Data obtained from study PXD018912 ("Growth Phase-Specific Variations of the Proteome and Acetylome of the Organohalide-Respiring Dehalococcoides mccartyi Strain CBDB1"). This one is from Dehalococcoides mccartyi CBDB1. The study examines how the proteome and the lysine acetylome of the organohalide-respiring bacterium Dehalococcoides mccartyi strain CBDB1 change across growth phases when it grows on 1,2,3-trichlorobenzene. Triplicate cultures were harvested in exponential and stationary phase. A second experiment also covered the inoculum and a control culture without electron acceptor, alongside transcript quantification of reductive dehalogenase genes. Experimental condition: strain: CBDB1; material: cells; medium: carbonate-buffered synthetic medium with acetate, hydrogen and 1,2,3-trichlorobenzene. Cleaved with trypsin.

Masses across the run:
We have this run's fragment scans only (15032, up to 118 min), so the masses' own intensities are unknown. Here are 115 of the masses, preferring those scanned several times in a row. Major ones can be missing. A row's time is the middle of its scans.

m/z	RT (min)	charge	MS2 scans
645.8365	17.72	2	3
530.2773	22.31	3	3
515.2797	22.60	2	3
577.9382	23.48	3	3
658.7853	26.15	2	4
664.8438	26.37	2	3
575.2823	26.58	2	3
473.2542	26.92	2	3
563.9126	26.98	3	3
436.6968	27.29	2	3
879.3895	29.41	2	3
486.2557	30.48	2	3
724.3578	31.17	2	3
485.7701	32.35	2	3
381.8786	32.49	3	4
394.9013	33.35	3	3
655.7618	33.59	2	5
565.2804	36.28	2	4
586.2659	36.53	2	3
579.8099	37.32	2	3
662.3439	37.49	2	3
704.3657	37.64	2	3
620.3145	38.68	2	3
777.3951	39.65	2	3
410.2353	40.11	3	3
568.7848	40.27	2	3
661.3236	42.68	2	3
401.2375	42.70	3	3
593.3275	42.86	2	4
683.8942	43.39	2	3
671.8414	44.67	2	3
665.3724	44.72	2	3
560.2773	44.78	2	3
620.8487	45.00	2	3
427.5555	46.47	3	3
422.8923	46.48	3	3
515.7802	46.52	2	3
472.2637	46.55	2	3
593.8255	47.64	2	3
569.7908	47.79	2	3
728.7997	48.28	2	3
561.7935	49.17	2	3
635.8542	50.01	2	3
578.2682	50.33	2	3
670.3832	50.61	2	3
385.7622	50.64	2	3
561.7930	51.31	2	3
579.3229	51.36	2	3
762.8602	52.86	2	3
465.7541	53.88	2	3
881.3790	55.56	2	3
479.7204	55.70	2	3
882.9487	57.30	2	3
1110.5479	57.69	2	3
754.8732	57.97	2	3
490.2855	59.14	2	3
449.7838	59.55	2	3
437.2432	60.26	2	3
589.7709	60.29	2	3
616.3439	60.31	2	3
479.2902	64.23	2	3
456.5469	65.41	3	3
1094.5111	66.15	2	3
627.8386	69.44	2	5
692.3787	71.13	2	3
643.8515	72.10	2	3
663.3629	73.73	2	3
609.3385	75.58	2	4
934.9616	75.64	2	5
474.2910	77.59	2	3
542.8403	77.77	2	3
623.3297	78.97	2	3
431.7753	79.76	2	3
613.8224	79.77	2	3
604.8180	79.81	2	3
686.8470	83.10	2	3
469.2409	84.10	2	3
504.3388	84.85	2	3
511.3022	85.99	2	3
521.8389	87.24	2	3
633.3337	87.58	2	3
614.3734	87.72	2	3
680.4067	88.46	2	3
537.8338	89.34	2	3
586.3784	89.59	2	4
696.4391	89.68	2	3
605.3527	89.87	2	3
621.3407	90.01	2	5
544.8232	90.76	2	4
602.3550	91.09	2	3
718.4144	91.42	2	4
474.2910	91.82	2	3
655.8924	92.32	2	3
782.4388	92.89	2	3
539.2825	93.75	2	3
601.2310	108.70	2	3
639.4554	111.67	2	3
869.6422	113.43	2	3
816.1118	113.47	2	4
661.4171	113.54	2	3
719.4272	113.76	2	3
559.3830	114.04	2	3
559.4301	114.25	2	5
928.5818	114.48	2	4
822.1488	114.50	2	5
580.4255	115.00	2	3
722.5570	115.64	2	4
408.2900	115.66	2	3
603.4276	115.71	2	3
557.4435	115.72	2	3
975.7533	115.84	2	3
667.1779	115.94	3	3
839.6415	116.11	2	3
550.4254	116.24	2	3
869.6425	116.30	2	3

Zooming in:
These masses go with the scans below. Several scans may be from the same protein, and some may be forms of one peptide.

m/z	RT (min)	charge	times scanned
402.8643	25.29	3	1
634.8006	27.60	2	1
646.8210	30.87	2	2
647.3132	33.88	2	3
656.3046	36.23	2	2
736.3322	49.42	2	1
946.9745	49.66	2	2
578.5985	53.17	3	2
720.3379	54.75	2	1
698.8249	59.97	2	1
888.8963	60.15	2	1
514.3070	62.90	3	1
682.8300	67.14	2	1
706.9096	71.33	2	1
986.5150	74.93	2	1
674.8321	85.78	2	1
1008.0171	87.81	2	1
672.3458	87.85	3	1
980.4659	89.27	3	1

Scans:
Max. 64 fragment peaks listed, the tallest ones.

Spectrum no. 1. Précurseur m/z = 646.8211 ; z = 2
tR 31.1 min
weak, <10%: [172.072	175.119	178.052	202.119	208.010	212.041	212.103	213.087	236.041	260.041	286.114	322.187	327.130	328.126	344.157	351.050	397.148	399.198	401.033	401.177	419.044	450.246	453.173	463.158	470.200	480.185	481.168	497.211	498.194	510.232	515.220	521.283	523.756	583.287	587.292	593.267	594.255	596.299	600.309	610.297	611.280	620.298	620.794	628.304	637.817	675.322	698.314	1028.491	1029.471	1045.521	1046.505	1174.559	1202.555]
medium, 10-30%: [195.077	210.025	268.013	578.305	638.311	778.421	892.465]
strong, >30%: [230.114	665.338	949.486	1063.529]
Peak annotations:
int. NG 172.072
y1 175.119
a2 202.119
b2-H2O 212.103
b2-NH3 213.087
b2 230.114
int. NGN 286.114
y2 322.187
b3-NH3 327.130
b3 344.157
int. NGNI 399.198
b4 401.177
y3 450.246
b5-H2O 497.211
b5-NH3 498.194
b5 515.220
y4 521.283
y10-NH3(2+) 523.756
y5 578.305
y11-H2O(2+) 587.292
y11(2+) 596.299
a6 600.309
b6-H2O 610.297
b6-NH3 611.280
b6 628.304
prec-H2O(2+) 637.817
prec-NH3(2+) 638.311
y6 665.338
b7-NH3 698.314
y7 778.421
y8 892.465
y9 949.486
y10-H2O 1045.521
y10-NH3 1046.505
y10 1063.529
y11-NH3 1174.559
Shortlist:
1. TQNGNISGAQFR - 0.99

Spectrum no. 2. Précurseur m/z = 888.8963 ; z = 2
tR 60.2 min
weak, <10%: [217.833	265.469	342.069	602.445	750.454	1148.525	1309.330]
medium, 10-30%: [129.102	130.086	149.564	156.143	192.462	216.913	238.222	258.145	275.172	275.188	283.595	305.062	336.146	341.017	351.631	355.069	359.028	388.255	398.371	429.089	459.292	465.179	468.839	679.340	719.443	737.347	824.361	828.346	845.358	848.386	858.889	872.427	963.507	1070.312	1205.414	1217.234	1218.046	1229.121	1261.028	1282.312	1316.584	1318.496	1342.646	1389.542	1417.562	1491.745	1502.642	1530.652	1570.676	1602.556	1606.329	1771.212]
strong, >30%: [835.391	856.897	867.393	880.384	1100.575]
Peak annotations:
y1-H2O 129.102
y1-NH3 130.086
y2-NH3 258.145
y2 275.172
y3 388.255
y4 459.292
y11(2+) 679.340
y6 719.443
prec-CH4SO(2+) 856.897
prec-NH3(2+) 880.384
y8 963.507
y9 1100.575
b9 1205.414
b10 1318.496
b11 1389.542
Shortlist:
1. (carb)-NM(ox)DEQHEDFLALQK - 0.85
2. something else - 0.15

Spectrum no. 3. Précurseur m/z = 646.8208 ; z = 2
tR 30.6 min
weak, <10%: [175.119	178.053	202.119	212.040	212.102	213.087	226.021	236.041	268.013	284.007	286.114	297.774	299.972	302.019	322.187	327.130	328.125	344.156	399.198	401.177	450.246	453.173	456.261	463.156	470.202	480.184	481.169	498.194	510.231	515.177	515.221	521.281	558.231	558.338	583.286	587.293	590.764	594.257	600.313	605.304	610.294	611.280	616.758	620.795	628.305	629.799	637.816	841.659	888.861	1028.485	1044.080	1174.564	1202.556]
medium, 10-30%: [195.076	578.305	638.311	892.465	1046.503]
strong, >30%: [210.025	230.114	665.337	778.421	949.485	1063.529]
Same precursor as scan 1. The peaks in common include that scan's y3, y4, y5, y6, y7, y8, y9 and y10.
Peak annotations:
y1 175.119
a2 202.119
b2-H2O 212.102
b2-NH3 213.087
b2 230.114
int. NGN 286.114
y2 322.187
b3-NH3 327.130
b3 344.156
int. NGNI 399.198
b4 401.177
y3 450.246
b5-NH3 498.194
b5 515.221
y4 521.281
y5 578.305
y11-H2O(2+) 587.293
a6 600.313
b6-H2O 610.294
b6-NH3 611.280
b6 628.305
prec-H2O(2+) 637.816
prec-NH3(2+) 638.311
y6 665.337
y7 778.421
y8 892.465
y9 949.485
y10-NH3 1046.503
y10 1063.529
y11-NH3 1174.564
Shortlist:
1. TQNGNISGAQFR - 0.99

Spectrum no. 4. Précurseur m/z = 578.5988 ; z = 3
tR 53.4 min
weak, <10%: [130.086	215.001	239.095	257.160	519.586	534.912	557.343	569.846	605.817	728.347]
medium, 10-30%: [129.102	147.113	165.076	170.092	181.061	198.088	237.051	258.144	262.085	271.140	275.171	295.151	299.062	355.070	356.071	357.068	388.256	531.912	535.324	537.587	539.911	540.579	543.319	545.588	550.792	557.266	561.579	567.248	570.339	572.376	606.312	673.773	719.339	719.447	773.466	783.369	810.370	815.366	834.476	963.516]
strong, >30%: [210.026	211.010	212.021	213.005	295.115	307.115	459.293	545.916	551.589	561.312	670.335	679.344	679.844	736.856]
Against scan 2, this peptide measures about 43.00 Da lighter. Recurring here: scan 2's y2, y3, y4, y6, y8 and y11(2+).
Peak annotations:
y1-H2O 129.102
y1-NH3 130.086
y1 147.113
b2-CH4SO 198.088
y2-H2O 257.160
y2-NH3 258.144
b2 262.085
y2 275.171
y3 388.256
y4 459.293
y9(2+) 550.792
prec-CH4SO(3+) 557.266
y5 572.376
y10-H2O(2+) 605.817
y10-NH3(2+) 606.312
y11-H2O(2+) 670.335
b11(2+) 673.773
y11(2+) 679.344
y11(2+) iso1 679.844
y6 719.447
y12-NH3(2+) 728.347
y12(2+) 736.856
y13(2+) 810.370
y7 834.476
y8 963.516
Shortlist:
1. NM(ox)DEQHEDFLALQK - 0.99

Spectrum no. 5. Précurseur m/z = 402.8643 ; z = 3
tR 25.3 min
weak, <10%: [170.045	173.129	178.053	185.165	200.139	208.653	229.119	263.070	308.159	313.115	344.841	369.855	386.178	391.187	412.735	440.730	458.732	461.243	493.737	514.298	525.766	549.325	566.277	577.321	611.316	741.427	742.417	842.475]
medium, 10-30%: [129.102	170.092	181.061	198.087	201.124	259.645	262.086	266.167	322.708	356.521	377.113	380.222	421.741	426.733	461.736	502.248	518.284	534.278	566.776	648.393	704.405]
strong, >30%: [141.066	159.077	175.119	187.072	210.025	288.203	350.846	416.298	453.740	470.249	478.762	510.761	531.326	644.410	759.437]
Peak annotations:
a2 159.077
y1 175.119
b2 187.072
y3-NH3(2+) 200.139
int. DI-CO 201.124
y3(2+) 208.653
int. DI 229.119
int. NM(ox) 262.086
int. M(ox)D 263.070
y4(2+) 266.167
y2 288.203
y5(2+) 322.708
int. NM(ox)D 377.113
y6(2+) 380.222
y3 416.298
y7-CH4SO(2+) 421.741
y7(2+) 453.740
y8-CH4SO(2+) 478.762
y8-NH3(2+) 502.248
y8(2+) 510.761
y4-NH3 514.298
y4 531.326
y9-H2O(2+) 566.277
y9-H2O(2+) iso1 566.776
y5 644.410
y6-H2O 741.427
y6-NH3 742.417
y6 759.437
y7-CH4SO 842.475
Shortlist:
1. GENM(ox)DIDKIR - 0.99

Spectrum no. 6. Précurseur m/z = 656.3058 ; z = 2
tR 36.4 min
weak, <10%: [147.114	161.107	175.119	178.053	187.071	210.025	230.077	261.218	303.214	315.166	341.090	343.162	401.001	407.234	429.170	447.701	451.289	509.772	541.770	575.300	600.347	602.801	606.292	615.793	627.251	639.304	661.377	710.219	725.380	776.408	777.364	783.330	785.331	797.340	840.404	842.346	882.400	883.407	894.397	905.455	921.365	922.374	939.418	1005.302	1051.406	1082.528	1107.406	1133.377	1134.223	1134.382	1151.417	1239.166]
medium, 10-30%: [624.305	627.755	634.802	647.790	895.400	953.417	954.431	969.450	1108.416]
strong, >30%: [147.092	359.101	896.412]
Peak annotations:
y1 147.114
b2 230.077
y2 303.214
a3 315.166
b3 343.162
y8-CH4SO(2+) 509.772
y8(2+) 541.770
y9(2+) 606.292
prec-CH4SO(2+) 624.305
prec-NH3(2+) 647.790
y5-CH4SO 661.377
y5 725.380
y6-CH4SO 776.408
y6 840.404
y7-CH4SO 905.455
y7 969.450
y8 1082.528
Shortlist:
1. (carb)-GEIEDM(ox)QFRK - 0.70
2. something else - 0.30

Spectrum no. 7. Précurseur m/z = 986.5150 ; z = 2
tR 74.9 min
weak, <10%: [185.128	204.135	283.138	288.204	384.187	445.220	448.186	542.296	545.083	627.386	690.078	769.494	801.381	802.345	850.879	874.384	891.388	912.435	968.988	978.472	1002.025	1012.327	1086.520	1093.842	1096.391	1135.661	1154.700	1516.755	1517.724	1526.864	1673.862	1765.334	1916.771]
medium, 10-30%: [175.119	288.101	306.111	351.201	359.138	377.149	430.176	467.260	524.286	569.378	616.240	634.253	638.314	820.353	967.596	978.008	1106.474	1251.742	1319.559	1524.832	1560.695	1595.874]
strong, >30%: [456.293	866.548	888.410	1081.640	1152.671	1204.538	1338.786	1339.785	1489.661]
Peak annotations:
y1 175.119
b3-H2O 288.101
y2 288.204
b3 306.111
b4-H2O 359.138
b4 377.149
b5-CH4SO 384.187
b5-H2O 430.176
b5 448.186
y4 456.293
y5 569.378
b7-H2O 616.240
b7 634.253
y7 769.494
b9-H2O 802.345
b9 820.353
y8 866.548
b10 891.388
y9 967.596
prec-NH3(2+) 978.008
y10 1081.640
b12 1106.474
y11-NH3 1135.661
y11 1152.671
y12 1251.742
y13 1338.786
y13 iso1 1339.785
y15 1524.832
y16 1595.874
Shortlist:
1. GM(ox)TAAGESVANTPSLLPALR - 0.99
Probably co-isolated: ALAGTAGLDC(cam)GVSYTADFGK/2 at m/z 987.47, with b2 185.128, y2 204.135, y3 351.201, b7 542.296, y6 638.314, y7 801.381, y8 888.410, b12 1086.520, y11 1204.538, y12 1319.559, y14 1489.661, y15 1560.695

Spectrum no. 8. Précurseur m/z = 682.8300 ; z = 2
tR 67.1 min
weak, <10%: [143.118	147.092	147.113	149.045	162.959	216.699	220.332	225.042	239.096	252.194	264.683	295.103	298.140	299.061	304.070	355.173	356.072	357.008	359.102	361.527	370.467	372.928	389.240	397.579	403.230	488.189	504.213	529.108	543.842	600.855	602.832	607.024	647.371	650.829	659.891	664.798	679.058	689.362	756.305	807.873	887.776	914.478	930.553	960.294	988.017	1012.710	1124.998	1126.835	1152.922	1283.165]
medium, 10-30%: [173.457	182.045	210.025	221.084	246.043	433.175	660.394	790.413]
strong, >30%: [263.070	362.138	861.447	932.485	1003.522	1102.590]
Peak annotations:
y1 147.113
b2 263.070
b3-CH4SO 298.140
b3 362.138
y3 389.240
b4 433.175
b5 504.213
prec-CH4SO(2+) 650.829
y5 689.362
y6 790.413
y7 861.447
y8-H2O 914.478
y8 932.485
y9 1003.522
y10 1102.590
Shortlist:
1. DM(ox)VAAATNWLEK - 0.99

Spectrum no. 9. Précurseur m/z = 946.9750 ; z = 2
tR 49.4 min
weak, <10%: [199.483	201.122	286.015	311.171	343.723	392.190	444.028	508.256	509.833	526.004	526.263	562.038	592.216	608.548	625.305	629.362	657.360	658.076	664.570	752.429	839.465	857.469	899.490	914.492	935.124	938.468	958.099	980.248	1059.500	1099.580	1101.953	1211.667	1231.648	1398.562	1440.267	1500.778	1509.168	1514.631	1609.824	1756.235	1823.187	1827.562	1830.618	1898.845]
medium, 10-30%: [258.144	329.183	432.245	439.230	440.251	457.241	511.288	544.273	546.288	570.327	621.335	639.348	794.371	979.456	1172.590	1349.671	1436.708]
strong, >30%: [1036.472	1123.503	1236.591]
Peak annotations:
b2 201.122
b3 258.144
b4-H2O 311.171
b4 329.183
y4 432.245
b5-H2O 439.230
b5 457.241
b6-H2O 526.263
b6 544.273
y5 546.288
a7 629.362
b7-H2O 639.348
b7 657.360
b8-H2O 752.429
y7 794.371
b9-H2O 839.465
b9 857.469
b10 914.492
prec-NH3(2+) 938.468
y9 979.456
y10 1036.472
y11-CH4SO 1059.500
b12 1099.580
y11 1123.503
y12-CH4SO 1172.590
y12 1236.591
y13 1349.671
y14 1436.708
Shortlist:
1. SLGAQSIISGGQTM(ox)NPSTK - 0.99

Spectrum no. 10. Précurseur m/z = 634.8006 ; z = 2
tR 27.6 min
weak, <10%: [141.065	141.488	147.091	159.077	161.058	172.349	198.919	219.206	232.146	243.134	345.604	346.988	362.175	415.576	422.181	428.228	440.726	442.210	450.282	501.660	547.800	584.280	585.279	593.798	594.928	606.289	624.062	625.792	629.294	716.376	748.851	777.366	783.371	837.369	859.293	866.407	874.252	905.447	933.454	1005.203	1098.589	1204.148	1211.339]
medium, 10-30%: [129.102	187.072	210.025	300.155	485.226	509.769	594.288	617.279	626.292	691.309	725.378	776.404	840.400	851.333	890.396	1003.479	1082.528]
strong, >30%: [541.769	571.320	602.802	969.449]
Peak annotations:
y1-H2O 129.102
a2 159.077
b2 187.072
b3 300.155
y3 450.282
y7(2+) 485.226
y8-CH4SO(2+) 509.769
y8(2+) 541.769
prec-CH4SO(2+) 602.802
y9(2+) 606.289
prec-H2O(2+) 625.792
prec-NH3(2+) 626.292
y5 725.378
y6-CH4SO 776.404
y6 840.400
y7-CH4SO 905.447
y7 969.449
y8 1082.528
Shortlist:
1. GEIEDM(ox)QFRK - 0.99

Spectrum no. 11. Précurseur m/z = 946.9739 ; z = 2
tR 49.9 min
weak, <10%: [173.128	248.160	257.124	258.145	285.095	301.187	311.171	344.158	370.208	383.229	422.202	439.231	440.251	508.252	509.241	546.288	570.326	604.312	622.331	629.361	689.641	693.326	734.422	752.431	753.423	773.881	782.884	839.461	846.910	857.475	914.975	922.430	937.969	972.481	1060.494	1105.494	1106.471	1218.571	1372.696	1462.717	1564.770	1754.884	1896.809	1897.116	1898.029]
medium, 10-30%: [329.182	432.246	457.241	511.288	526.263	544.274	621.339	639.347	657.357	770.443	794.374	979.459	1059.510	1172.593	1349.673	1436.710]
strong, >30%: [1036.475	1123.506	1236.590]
The same precursor as scan 9. The peaks in common include that scan's y5, y7, y9, y10, y11, y12, y13 and y14.
Peak annotations:
a2 173.128
y2 248.160
int. GAQ 257.124
b3 258.145
a4 301.187
b4-H2O 311.171
b4 329.182
int. GAQS 344.158
int. LGAQ 370.208
y4 432.246
b5-H2O 439.231
b5 457.241
b6-H2O 526.263
b6 544.274
y5 546.288
a7 629.361
b7-H2O 639.347
b7 657.357
y6 693.326
b8-H2O 752.431
b8-NH3 753.423
b8 770.443
y15-H2O(2+) 773.881
y15(2+) 782.884
y7 794.374
b9-H2O 839.461
y17(2+) 846.910
b9 857.475
prec-CH4SO(2+) 914.975
y8 922.430
prec-H2O(2+) 937.969
y10-CH4SO 972.481
y9 979.459
y10 1036.475
y11-CH4SO 1059.510
y11-H2O 1105.494
y11-NH3 1106.471
y11 1123.506
y12-CH4SO 1172.593
y12-H2O 1218.571
y12 1236.590
y13 1349.673
y14 1436.710
y15 1564.770
Shortlist:
1. SLGAQSIISGGQTM(ox)NPSTK - 0.99

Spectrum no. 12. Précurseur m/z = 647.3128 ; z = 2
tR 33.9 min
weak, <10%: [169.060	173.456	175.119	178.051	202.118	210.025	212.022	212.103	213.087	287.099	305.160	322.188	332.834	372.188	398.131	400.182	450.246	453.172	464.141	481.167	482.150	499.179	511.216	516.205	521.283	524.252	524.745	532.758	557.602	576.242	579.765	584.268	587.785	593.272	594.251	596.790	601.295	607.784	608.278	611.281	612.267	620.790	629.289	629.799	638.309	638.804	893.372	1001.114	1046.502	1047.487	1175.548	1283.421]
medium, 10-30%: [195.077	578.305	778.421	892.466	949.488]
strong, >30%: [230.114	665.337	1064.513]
Against scan 1, the neutral mass is about 0.98 Da heavier. Recurring here: scan 1's y2, y3, y4, y5, y6, y7, y8 and y9. Shifted by that mass, divided by the ion's charge: scan 1's b5 to 516.205, b6 to 629.289, y10 to 1064.513, y11(2+) to 596.790.
Peak annotations:
y1 175.119
a2 202.118
b2-H2O 212.103
b2-NH3 213.087
b2 230.114
int. N(deam)GN 287.099
y2-NH3 305.160
y2 322.188
int. GNIS 372.188
int. N(deam)GNI 400.182
y3 450.246
b5-NH3 499.179
b5 516.205
y4 521.283
y10-NH3(2+) 524.252
y10(2+) 532.758
y5 578.305
y11-H2O(2+) 587.785
y11(2+) 596.790
a6 601.295
b6-H2O 611.281
b6-NH3 612.267
b6 629.289
prec-H2O(2+) 638.309
prec-NH3(2+) 638.804
y6 665.337
y7 778.421
y8 892.466
y9 949.488
y10-H2O 1046.502
y10-NH3 1047.487
y10 1064.513
y11-NH3 1175.548
Shortlist:
1. TQN(deam)GNISGAQFR - 0.99

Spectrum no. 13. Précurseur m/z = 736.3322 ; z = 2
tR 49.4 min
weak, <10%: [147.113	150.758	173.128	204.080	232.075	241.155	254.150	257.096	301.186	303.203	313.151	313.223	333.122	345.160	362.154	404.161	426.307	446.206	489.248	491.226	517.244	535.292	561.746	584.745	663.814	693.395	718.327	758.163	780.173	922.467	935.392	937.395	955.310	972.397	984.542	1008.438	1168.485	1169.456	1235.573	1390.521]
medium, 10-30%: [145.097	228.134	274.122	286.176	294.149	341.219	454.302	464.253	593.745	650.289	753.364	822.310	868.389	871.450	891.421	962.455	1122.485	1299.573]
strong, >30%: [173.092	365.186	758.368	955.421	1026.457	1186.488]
Peak annotations:
a2 145.097
y1 147.113
b2 173.092
int. C(cam)A-CO 204.080
int. C(cam)A 232.075
int. IC(cam) 274.122
b3 286.176
y2 294.149
y3-CH4SO 301.186
int. AIC(cam) 345.160
y3 365.186
b4 446.206
y4 464.253
a5 489.248
b5 517.244
y5 535.292
y10-CH4SO(2+) 561.746
y10-H2O(2+) 584.745
y10(2+) 593.745
y11(2+) 650.289
y6 753.364
y7 868.389
y8-CH4SO 891.421
y8 955.421
y9-CH4SO 962.455
y9-H2O 1008.438
y9 1026.457
y10-CH4SO 1122.485
y10-H2O 1168.485
y10-NH3 1169.456
y10 1186.488
y11-CH4SO 1235.573
y11 1299.573
Shortlist:
1. TAIC(cam)ASDW(diox)AVAM(ox)K - 0.90

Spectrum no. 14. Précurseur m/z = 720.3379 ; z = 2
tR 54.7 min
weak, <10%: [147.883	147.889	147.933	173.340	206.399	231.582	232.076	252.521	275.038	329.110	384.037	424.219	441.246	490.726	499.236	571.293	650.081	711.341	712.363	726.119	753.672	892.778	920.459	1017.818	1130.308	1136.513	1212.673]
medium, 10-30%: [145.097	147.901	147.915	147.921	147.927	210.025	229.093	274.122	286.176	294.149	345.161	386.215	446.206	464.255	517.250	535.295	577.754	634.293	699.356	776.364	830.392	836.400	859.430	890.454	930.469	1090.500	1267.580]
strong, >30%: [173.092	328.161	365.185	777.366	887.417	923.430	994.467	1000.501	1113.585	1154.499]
Compared with scan 13, this peptide measures about 31.99 Da lighter. Recurring here: that scan's b2, b3, b4, b5, y2, y3, y4 and y5. Shifted by that mass, divided by the ion's charge: scan 13's y7 to 836.400, y8 to 923.430, y9 to 994.467, y10 to 1154.499, y10(2+) to 577.754.
Peak annotations:
a2 145.097
b2 173.092
int. C(cam)A 232.076
int. IC(cam) 274.122
b3 286.176
y2 294.149
int. AIC(cam) 345.161
y3 365.185
b4 446.206
y4 464.255
b5-H2O 499.236
b5 517.250
y5 535.295
y10(2+) 577.754
y11(2+) 634.293
prec-H2O(2+) 711.341
y7 836.400
y8-CH4SO 859.430
y8 923.430
y9-CH4SO 930.469
y9 994.467
y10-CH4SO 1090.500
y10 1154.499
y11 1267.580
Shortlist:
1. TAIC(cam)ASDWAVAM(ox)K - 0.99

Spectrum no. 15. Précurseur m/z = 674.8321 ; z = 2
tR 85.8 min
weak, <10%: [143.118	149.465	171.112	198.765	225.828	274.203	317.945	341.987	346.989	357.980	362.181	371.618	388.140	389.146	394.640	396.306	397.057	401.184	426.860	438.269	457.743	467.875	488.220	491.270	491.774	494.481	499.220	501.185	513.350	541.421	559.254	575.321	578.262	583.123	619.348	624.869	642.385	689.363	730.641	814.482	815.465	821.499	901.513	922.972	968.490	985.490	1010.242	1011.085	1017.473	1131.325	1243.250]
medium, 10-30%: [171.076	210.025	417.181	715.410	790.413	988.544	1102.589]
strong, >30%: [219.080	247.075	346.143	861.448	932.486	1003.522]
Against scan 8, the neutral mass is about 16.00 Da lighter. The peaks in common include that scan's y5, y6, y7, y8, y9 and y10. Moved by the same mass: that scan's b2 to 247.075, b3 to 346.143, b4 to 417.181, b5 to 488.220.
Peak annotations:
int. VA-CO 143.118
int. VA 171.112
a2 219.080
b2 247.075
b3 346.143
b4 417.181
y8-H2O(2+) 457.743
b5 488.220
b6 559.254
y4 575.321
y5 689.363
y6 790.413
y7 861.448
y8 932.486
y9 1003.522
y10 1102.589
Shortlist:
1. DMVAAATNWLEK - 0.99

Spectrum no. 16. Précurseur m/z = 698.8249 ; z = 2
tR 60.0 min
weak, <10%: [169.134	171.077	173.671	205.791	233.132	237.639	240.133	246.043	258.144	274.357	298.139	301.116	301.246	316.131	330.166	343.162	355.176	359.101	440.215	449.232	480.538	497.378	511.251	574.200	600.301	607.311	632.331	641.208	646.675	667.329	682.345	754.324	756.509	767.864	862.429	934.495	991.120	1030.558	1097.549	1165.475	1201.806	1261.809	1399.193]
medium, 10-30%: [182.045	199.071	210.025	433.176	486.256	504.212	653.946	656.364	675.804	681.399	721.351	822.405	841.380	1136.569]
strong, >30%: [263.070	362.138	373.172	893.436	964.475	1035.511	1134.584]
Relative to scan 8, this peptide measures about 31.99 Da heavier. The peaks in common include that scan's b2, b3, b4 and b5. Moved by the same mass: scan 8's y5 to 721.351, y6 to 822.405, y7 to 893.436, y8 to 964.475, y9 to 1035.511.
Peak annotations:
b2-CH4SO 199.071
y2-H2O 258.144
b2 263.070
b3-CH4SO 298.139
b3 362.138
b4 433.176
b5-CH4SO 440.215
b5 504.212
b6-CH4SO 511.251
y4 607.311
y5 721.351
y6 822.405
y7 893.436
y8 964.475
y9 1035.511
y10 1134.584
Shortlist:
1. DM(ox)VAAATNW(diox)LEK - 0.90

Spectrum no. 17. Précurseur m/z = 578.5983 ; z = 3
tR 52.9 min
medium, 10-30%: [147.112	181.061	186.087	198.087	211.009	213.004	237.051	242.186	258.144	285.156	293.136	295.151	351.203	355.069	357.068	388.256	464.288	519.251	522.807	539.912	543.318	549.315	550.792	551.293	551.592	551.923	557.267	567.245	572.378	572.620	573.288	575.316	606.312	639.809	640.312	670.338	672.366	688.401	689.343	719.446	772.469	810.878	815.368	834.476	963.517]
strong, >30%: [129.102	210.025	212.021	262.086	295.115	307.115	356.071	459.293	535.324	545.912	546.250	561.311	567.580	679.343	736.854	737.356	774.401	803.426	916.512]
Same precursor as scan 4. Recurring here: scan 4's y4, y5, y6, y7, y8, y9(2+), y11(2+) and y12(2+).
Peak annotations:
y1-H2O 129.102
y1 147.112
b2-CH4SO 198.087
y2-NH3 258.144
b2 262.086
y3 388.256
y4 459.293
y9(2+) 550.792
y9(2+) iso1 551.293
prec-CH4SO(3+) 557.267
y5 572.378
y10-NH3(2+) 606.312
y11-H2O(2+) 670.338
y11(2+) 679.343
y6 719.446
y12(2+) 736.854
y12(2+) iso1 737.356
y7 834.476
y8 963.517
Shortlist:
1. NM(ox)DEQHEDFLALQK - 0.99

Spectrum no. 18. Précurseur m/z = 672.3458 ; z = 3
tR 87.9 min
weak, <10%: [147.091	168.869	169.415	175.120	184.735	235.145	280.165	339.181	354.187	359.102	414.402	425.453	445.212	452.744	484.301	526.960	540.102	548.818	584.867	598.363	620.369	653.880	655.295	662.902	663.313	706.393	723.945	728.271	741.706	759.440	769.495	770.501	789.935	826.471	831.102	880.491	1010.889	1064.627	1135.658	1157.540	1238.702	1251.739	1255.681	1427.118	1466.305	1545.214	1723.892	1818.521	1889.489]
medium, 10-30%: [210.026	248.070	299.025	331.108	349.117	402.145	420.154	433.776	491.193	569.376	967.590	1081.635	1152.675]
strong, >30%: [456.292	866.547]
Compared with scan 7, the neutral mass is about 43.00 Da heavier. Recurring here: scan 7's y4, y5, y7, y8, y9, y10, y11 and y12. Moved by the same mass: scan 7's b3 to 349.117, b4 to 420.154, b5 to 491.193.
Peak annotations:
y1 175.120
b2 248.070
b3-H2O 331.108
b3 349.117
b4-H2O 402.145
b4 420.154
y8(2+) 433.776
y4 456.292
y9(2+) 484.301
b5 491.193
y5 569.376
y7 769.495
y16-NH3(2+) 789.935
y8 866.547
y9 967.590
y10 1081.635
y11-NH3 1135.658
y11 1152.675
y12 1251.739
Shortlist:
1. (carb)-GM(ox)TAAGESVANTPSLLPALR - 0.90

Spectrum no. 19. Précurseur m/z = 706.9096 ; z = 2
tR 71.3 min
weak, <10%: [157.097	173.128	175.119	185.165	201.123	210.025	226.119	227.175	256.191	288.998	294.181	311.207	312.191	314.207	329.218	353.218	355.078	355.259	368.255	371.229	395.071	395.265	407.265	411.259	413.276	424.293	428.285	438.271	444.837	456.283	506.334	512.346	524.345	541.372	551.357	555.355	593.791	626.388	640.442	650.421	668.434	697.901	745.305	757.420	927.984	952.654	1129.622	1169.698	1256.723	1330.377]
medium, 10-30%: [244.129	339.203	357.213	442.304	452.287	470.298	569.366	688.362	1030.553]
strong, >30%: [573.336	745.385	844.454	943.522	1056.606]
Peak annotations:
b2 157.097
int. SL-CO 173.128
y1 175.119
int. SL 201.123
b3-H2O 226.119
int. LI 227.175
b3 244.129
int. SLI 314.207
a4 329.218
b4-H2O 339.203
b4 357.213
int. VSLI 413.276
a5 442.304
b5-H2O 452.287
b5 470.298
a6 541.372
b6-H2O 551.357
b6 569.366
y5 573.336
a7 640.442
b7-H2O 650.421
b7 668.434
y6 688.362
prec-H2O(2+) 697.901
y7 745.385
y8 844.454
y9 943.522
y10 1056.606
y11 1169.698
y12 1256.723
Shortlist:
1. GVSLIVVGDPTTVR - 0.99

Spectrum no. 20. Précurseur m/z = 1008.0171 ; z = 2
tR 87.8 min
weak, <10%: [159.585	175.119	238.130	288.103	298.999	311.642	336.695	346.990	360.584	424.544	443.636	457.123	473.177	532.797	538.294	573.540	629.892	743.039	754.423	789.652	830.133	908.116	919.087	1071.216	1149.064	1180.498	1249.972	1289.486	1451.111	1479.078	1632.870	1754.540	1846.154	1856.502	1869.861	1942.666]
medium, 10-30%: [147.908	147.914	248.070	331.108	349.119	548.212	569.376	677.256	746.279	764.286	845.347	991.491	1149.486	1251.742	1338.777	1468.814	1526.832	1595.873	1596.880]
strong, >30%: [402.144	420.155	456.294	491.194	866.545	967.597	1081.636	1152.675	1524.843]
Same neutral mass as scan 18, at another charge and at about the same time. The peaks in common include scan 18's y1, y4, y5, y8, y9, y10, y11 and y12.
Peak annotations:
y1 175.119
b2 248.070
b3-H2O 331.108
b3 349.119
b4-H2O 402.144
b4 420.155
y4 456.294
b5-H2O 473.177
b5 491.194
b6 548.212
y5 569.376
b7 677.256
b8-H2O 746.279
b8 764.286
b9-H2O 845.347
y8 866.545
y9 967.597
y10 1081.636
b12 1149.486
y11 1152.675
y12 1251.742
y13 1338.777
y15 1524.843
y16 1595.873
y16 iso1 1596.880
Shortlist:
1. (carb)-GM(ox)TAAGESVANTPSLLPALR - 0.90

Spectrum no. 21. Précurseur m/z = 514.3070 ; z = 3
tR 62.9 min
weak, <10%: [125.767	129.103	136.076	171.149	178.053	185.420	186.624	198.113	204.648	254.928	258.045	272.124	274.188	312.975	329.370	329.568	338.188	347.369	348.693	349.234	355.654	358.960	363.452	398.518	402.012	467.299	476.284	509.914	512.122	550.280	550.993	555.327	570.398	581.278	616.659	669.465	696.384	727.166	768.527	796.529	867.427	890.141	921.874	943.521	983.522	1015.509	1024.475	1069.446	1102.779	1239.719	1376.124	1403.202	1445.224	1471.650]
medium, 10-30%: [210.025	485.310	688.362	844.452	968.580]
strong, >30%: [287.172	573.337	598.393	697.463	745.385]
Compared with scan 19, this peptide measures about 128.09 Da heavier. The peaks in common include scan 19's y5, y6, y7, y8 and y9. Moved by the same mass: scan 19's b4 to 485.310 (b5 here), b5 to 598.393 (b6 here), b6 to 697.463 (b7 here), b7 to 796.529 (b8 here).
Peak annotations:
int. VGD 272.124
y2 274.188
y5(2+) 287.172
b7(2+) 349.234
b5-H2O 467.299
y4 476.284
b5 485.310
y5-H2O 555.327
a6 570.398
y5 573.337
b6 598.393
a7 669.465
y6 688.362
b7 697.463
y7 745.385
b8 796.529
y8 844.452
y9 943.521
b10 968.580
Shortlist:
1. KGVSLIVVGDPTTVR - 0.99

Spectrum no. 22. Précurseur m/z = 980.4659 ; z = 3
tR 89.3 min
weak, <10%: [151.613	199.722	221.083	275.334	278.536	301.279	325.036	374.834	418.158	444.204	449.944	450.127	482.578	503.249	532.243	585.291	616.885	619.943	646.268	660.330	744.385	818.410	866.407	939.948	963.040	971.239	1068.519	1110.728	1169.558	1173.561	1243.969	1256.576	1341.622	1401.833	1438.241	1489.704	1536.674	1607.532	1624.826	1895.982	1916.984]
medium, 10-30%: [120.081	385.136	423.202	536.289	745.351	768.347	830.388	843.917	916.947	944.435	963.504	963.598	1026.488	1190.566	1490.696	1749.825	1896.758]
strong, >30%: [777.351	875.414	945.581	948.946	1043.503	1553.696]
Peak annotations:
imm(F) 120.081
int. PDGD 385.136
b4 418.158
y3 423.202
y4 536.289
y10(2+) 585.291
b6 646.268
y14-CH4SO(2+) 745.351
y14-H2O(2+) 768.347
y14(2+) 777.351
b8 830.388
y16-H2O(2+) 866.407
y16(2+) 875.414
y17-CH4SO(2+) 916.947
y17-H2O(2+) 939.948
b9 944.435
y17(2+) 948.946
b10-NH3 1026.488
b10 1043.503
y9 1068.519
y10 1169.558
b11 1190.566
y12 1341.622
y14-CH4SO 1489.704
y14-CH4SO iso1 1490.696
y14-NH3 1536.674
y14 1553.696
y16 1749.825
Shortlist:
1. SSQDIDALNVFPVPDGDTGTNM(ox)LLTM(ox)R - 0.90

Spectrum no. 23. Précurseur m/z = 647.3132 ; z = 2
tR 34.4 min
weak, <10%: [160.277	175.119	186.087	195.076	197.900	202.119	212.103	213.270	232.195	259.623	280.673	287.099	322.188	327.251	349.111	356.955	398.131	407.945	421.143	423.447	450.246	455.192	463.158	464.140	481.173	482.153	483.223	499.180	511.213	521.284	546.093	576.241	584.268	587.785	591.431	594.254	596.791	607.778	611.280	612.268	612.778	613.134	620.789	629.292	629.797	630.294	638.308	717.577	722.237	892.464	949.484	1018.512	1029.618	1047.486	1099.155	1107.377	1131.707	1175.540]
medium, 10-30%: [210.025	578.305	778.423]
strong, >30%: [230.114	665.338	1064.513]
The same precursor as scan 12. The peaks in common include that scan's y4, y5, y6, y7, y8, y9, y10 and y11(2+).
Peak annotations:
y1 175.119
a2 202.119
b2-H2O 212.103
b2 230.114
int. N(deam)GN 287.099
y2 322.188
y3 450.246
b5-NH3 499.180
y4 521.284
y5 578.305
y11-H2O(2+) 587.785
y11(2+) 596.791
b6-H2O 611.280
b6-NH3 612.268
b6 629.292
prec-H2O(2+) 638.308
y6 665.338
y7 778.423
y8 892.464
y9 949.484
y10-NH3 1047.486
y10 1064.513
y11-NH3 1175.540
Shortlist:
1. TQN(deam)GNISGAQFR - 0.99

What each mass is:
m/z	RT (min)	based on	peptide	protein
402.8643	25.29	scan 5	GENM(ox)DIDKIR	DAK2 domain protein (A0A916KMW4)
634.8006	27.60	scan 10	GEIEDM(ox)QFRK	DAK2 domain protein (A0A916KMW4)
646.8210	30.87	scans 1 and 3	TQNGNISGAQFR	DAK2 domain protein (A0A916KMW4)
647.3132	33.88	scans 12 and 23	TQN(deam)GNISGAQFR	DAK2 domain protein (A0A916KMW4)
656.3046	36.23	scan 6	(carb)-GEIEDM(ox)QFRK (uncertain)	DAK2 domain protein (A0A916KMW4), if the peptide is right
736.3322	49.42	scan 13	TAIC(cam)ASDW(diox)AVAM(ox)K	DAK2 domain protein (A0A916KMW4)
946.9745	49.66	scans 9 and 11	SLGAQSIISGGQTM(ox)NPSTK	DAK2 domain protein (A0A916KMW4)
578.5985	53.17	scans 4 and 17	NM(ox)DEQHEDFLALQK	DAK2 domain protein (A0A916KMW4)
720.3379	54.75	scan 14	TAIC(cam)ASDWAVAM(ox)K	DAK2 domain protein (A0A916KMW4)
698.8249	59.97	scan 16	DM(ox)VAAATNW(diox)LEK	DAK2 domain protein (A0A916KMW4)
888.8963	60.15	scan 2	(carb)-NM(ox)DEQHEDFLALQK	DAK2 domain protein (A0A916KMW4)
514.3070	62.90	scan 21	KGVSLIVVGDPTTVR	DAK2 domain protein (A0A916KMW4)
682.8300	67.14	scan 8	DM(ox)VAAATNWLEK	DAK2 domain protein (A0A916KMW4)
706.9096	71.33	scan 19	GVSLIVVGDPTTVR	DAK2 domain protein (A0A916KMW4)
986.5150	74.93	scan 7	GM(ox)TAAGESVANTPSLLPALR	DAK2 domain protein (A0A916KMW4)
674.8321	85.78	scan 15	DMVAAATNWLEK	DAK2 domain protein (A0A916KMW4)
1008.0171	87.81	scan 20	(carb)-GM(ox)TAAGESVANTPSLLPALR	DAK2 domain protein (A0A916KMW4)
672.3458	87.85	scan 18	(carb)-GM(ox)TAAGESVANTPSLLPALR	DAK2 domain protein (A0A916KMW4)
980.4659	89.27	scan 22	SSQDIDALNVFPVPDGDTGTNM(ox)LLTM(ox)R	DAK2 domain protein (A0A916KMW4)

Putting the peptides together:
- Scans 1, 2, 3, 4, 5, 7, 8, 9, 10, 11, 12, 13, 14, 15, 16, 17, 18, 19, 20, 21, 22 and 23: 11 peptides of DAK2 domain protein (cbdbA1187, A0A916KMW4). These scans cover residues 2-52, 104-116, 163-182, 207-216, 251-260, 266-280, 308-321 and 346-364 of its 544 residues. Scan 6 may belong here too.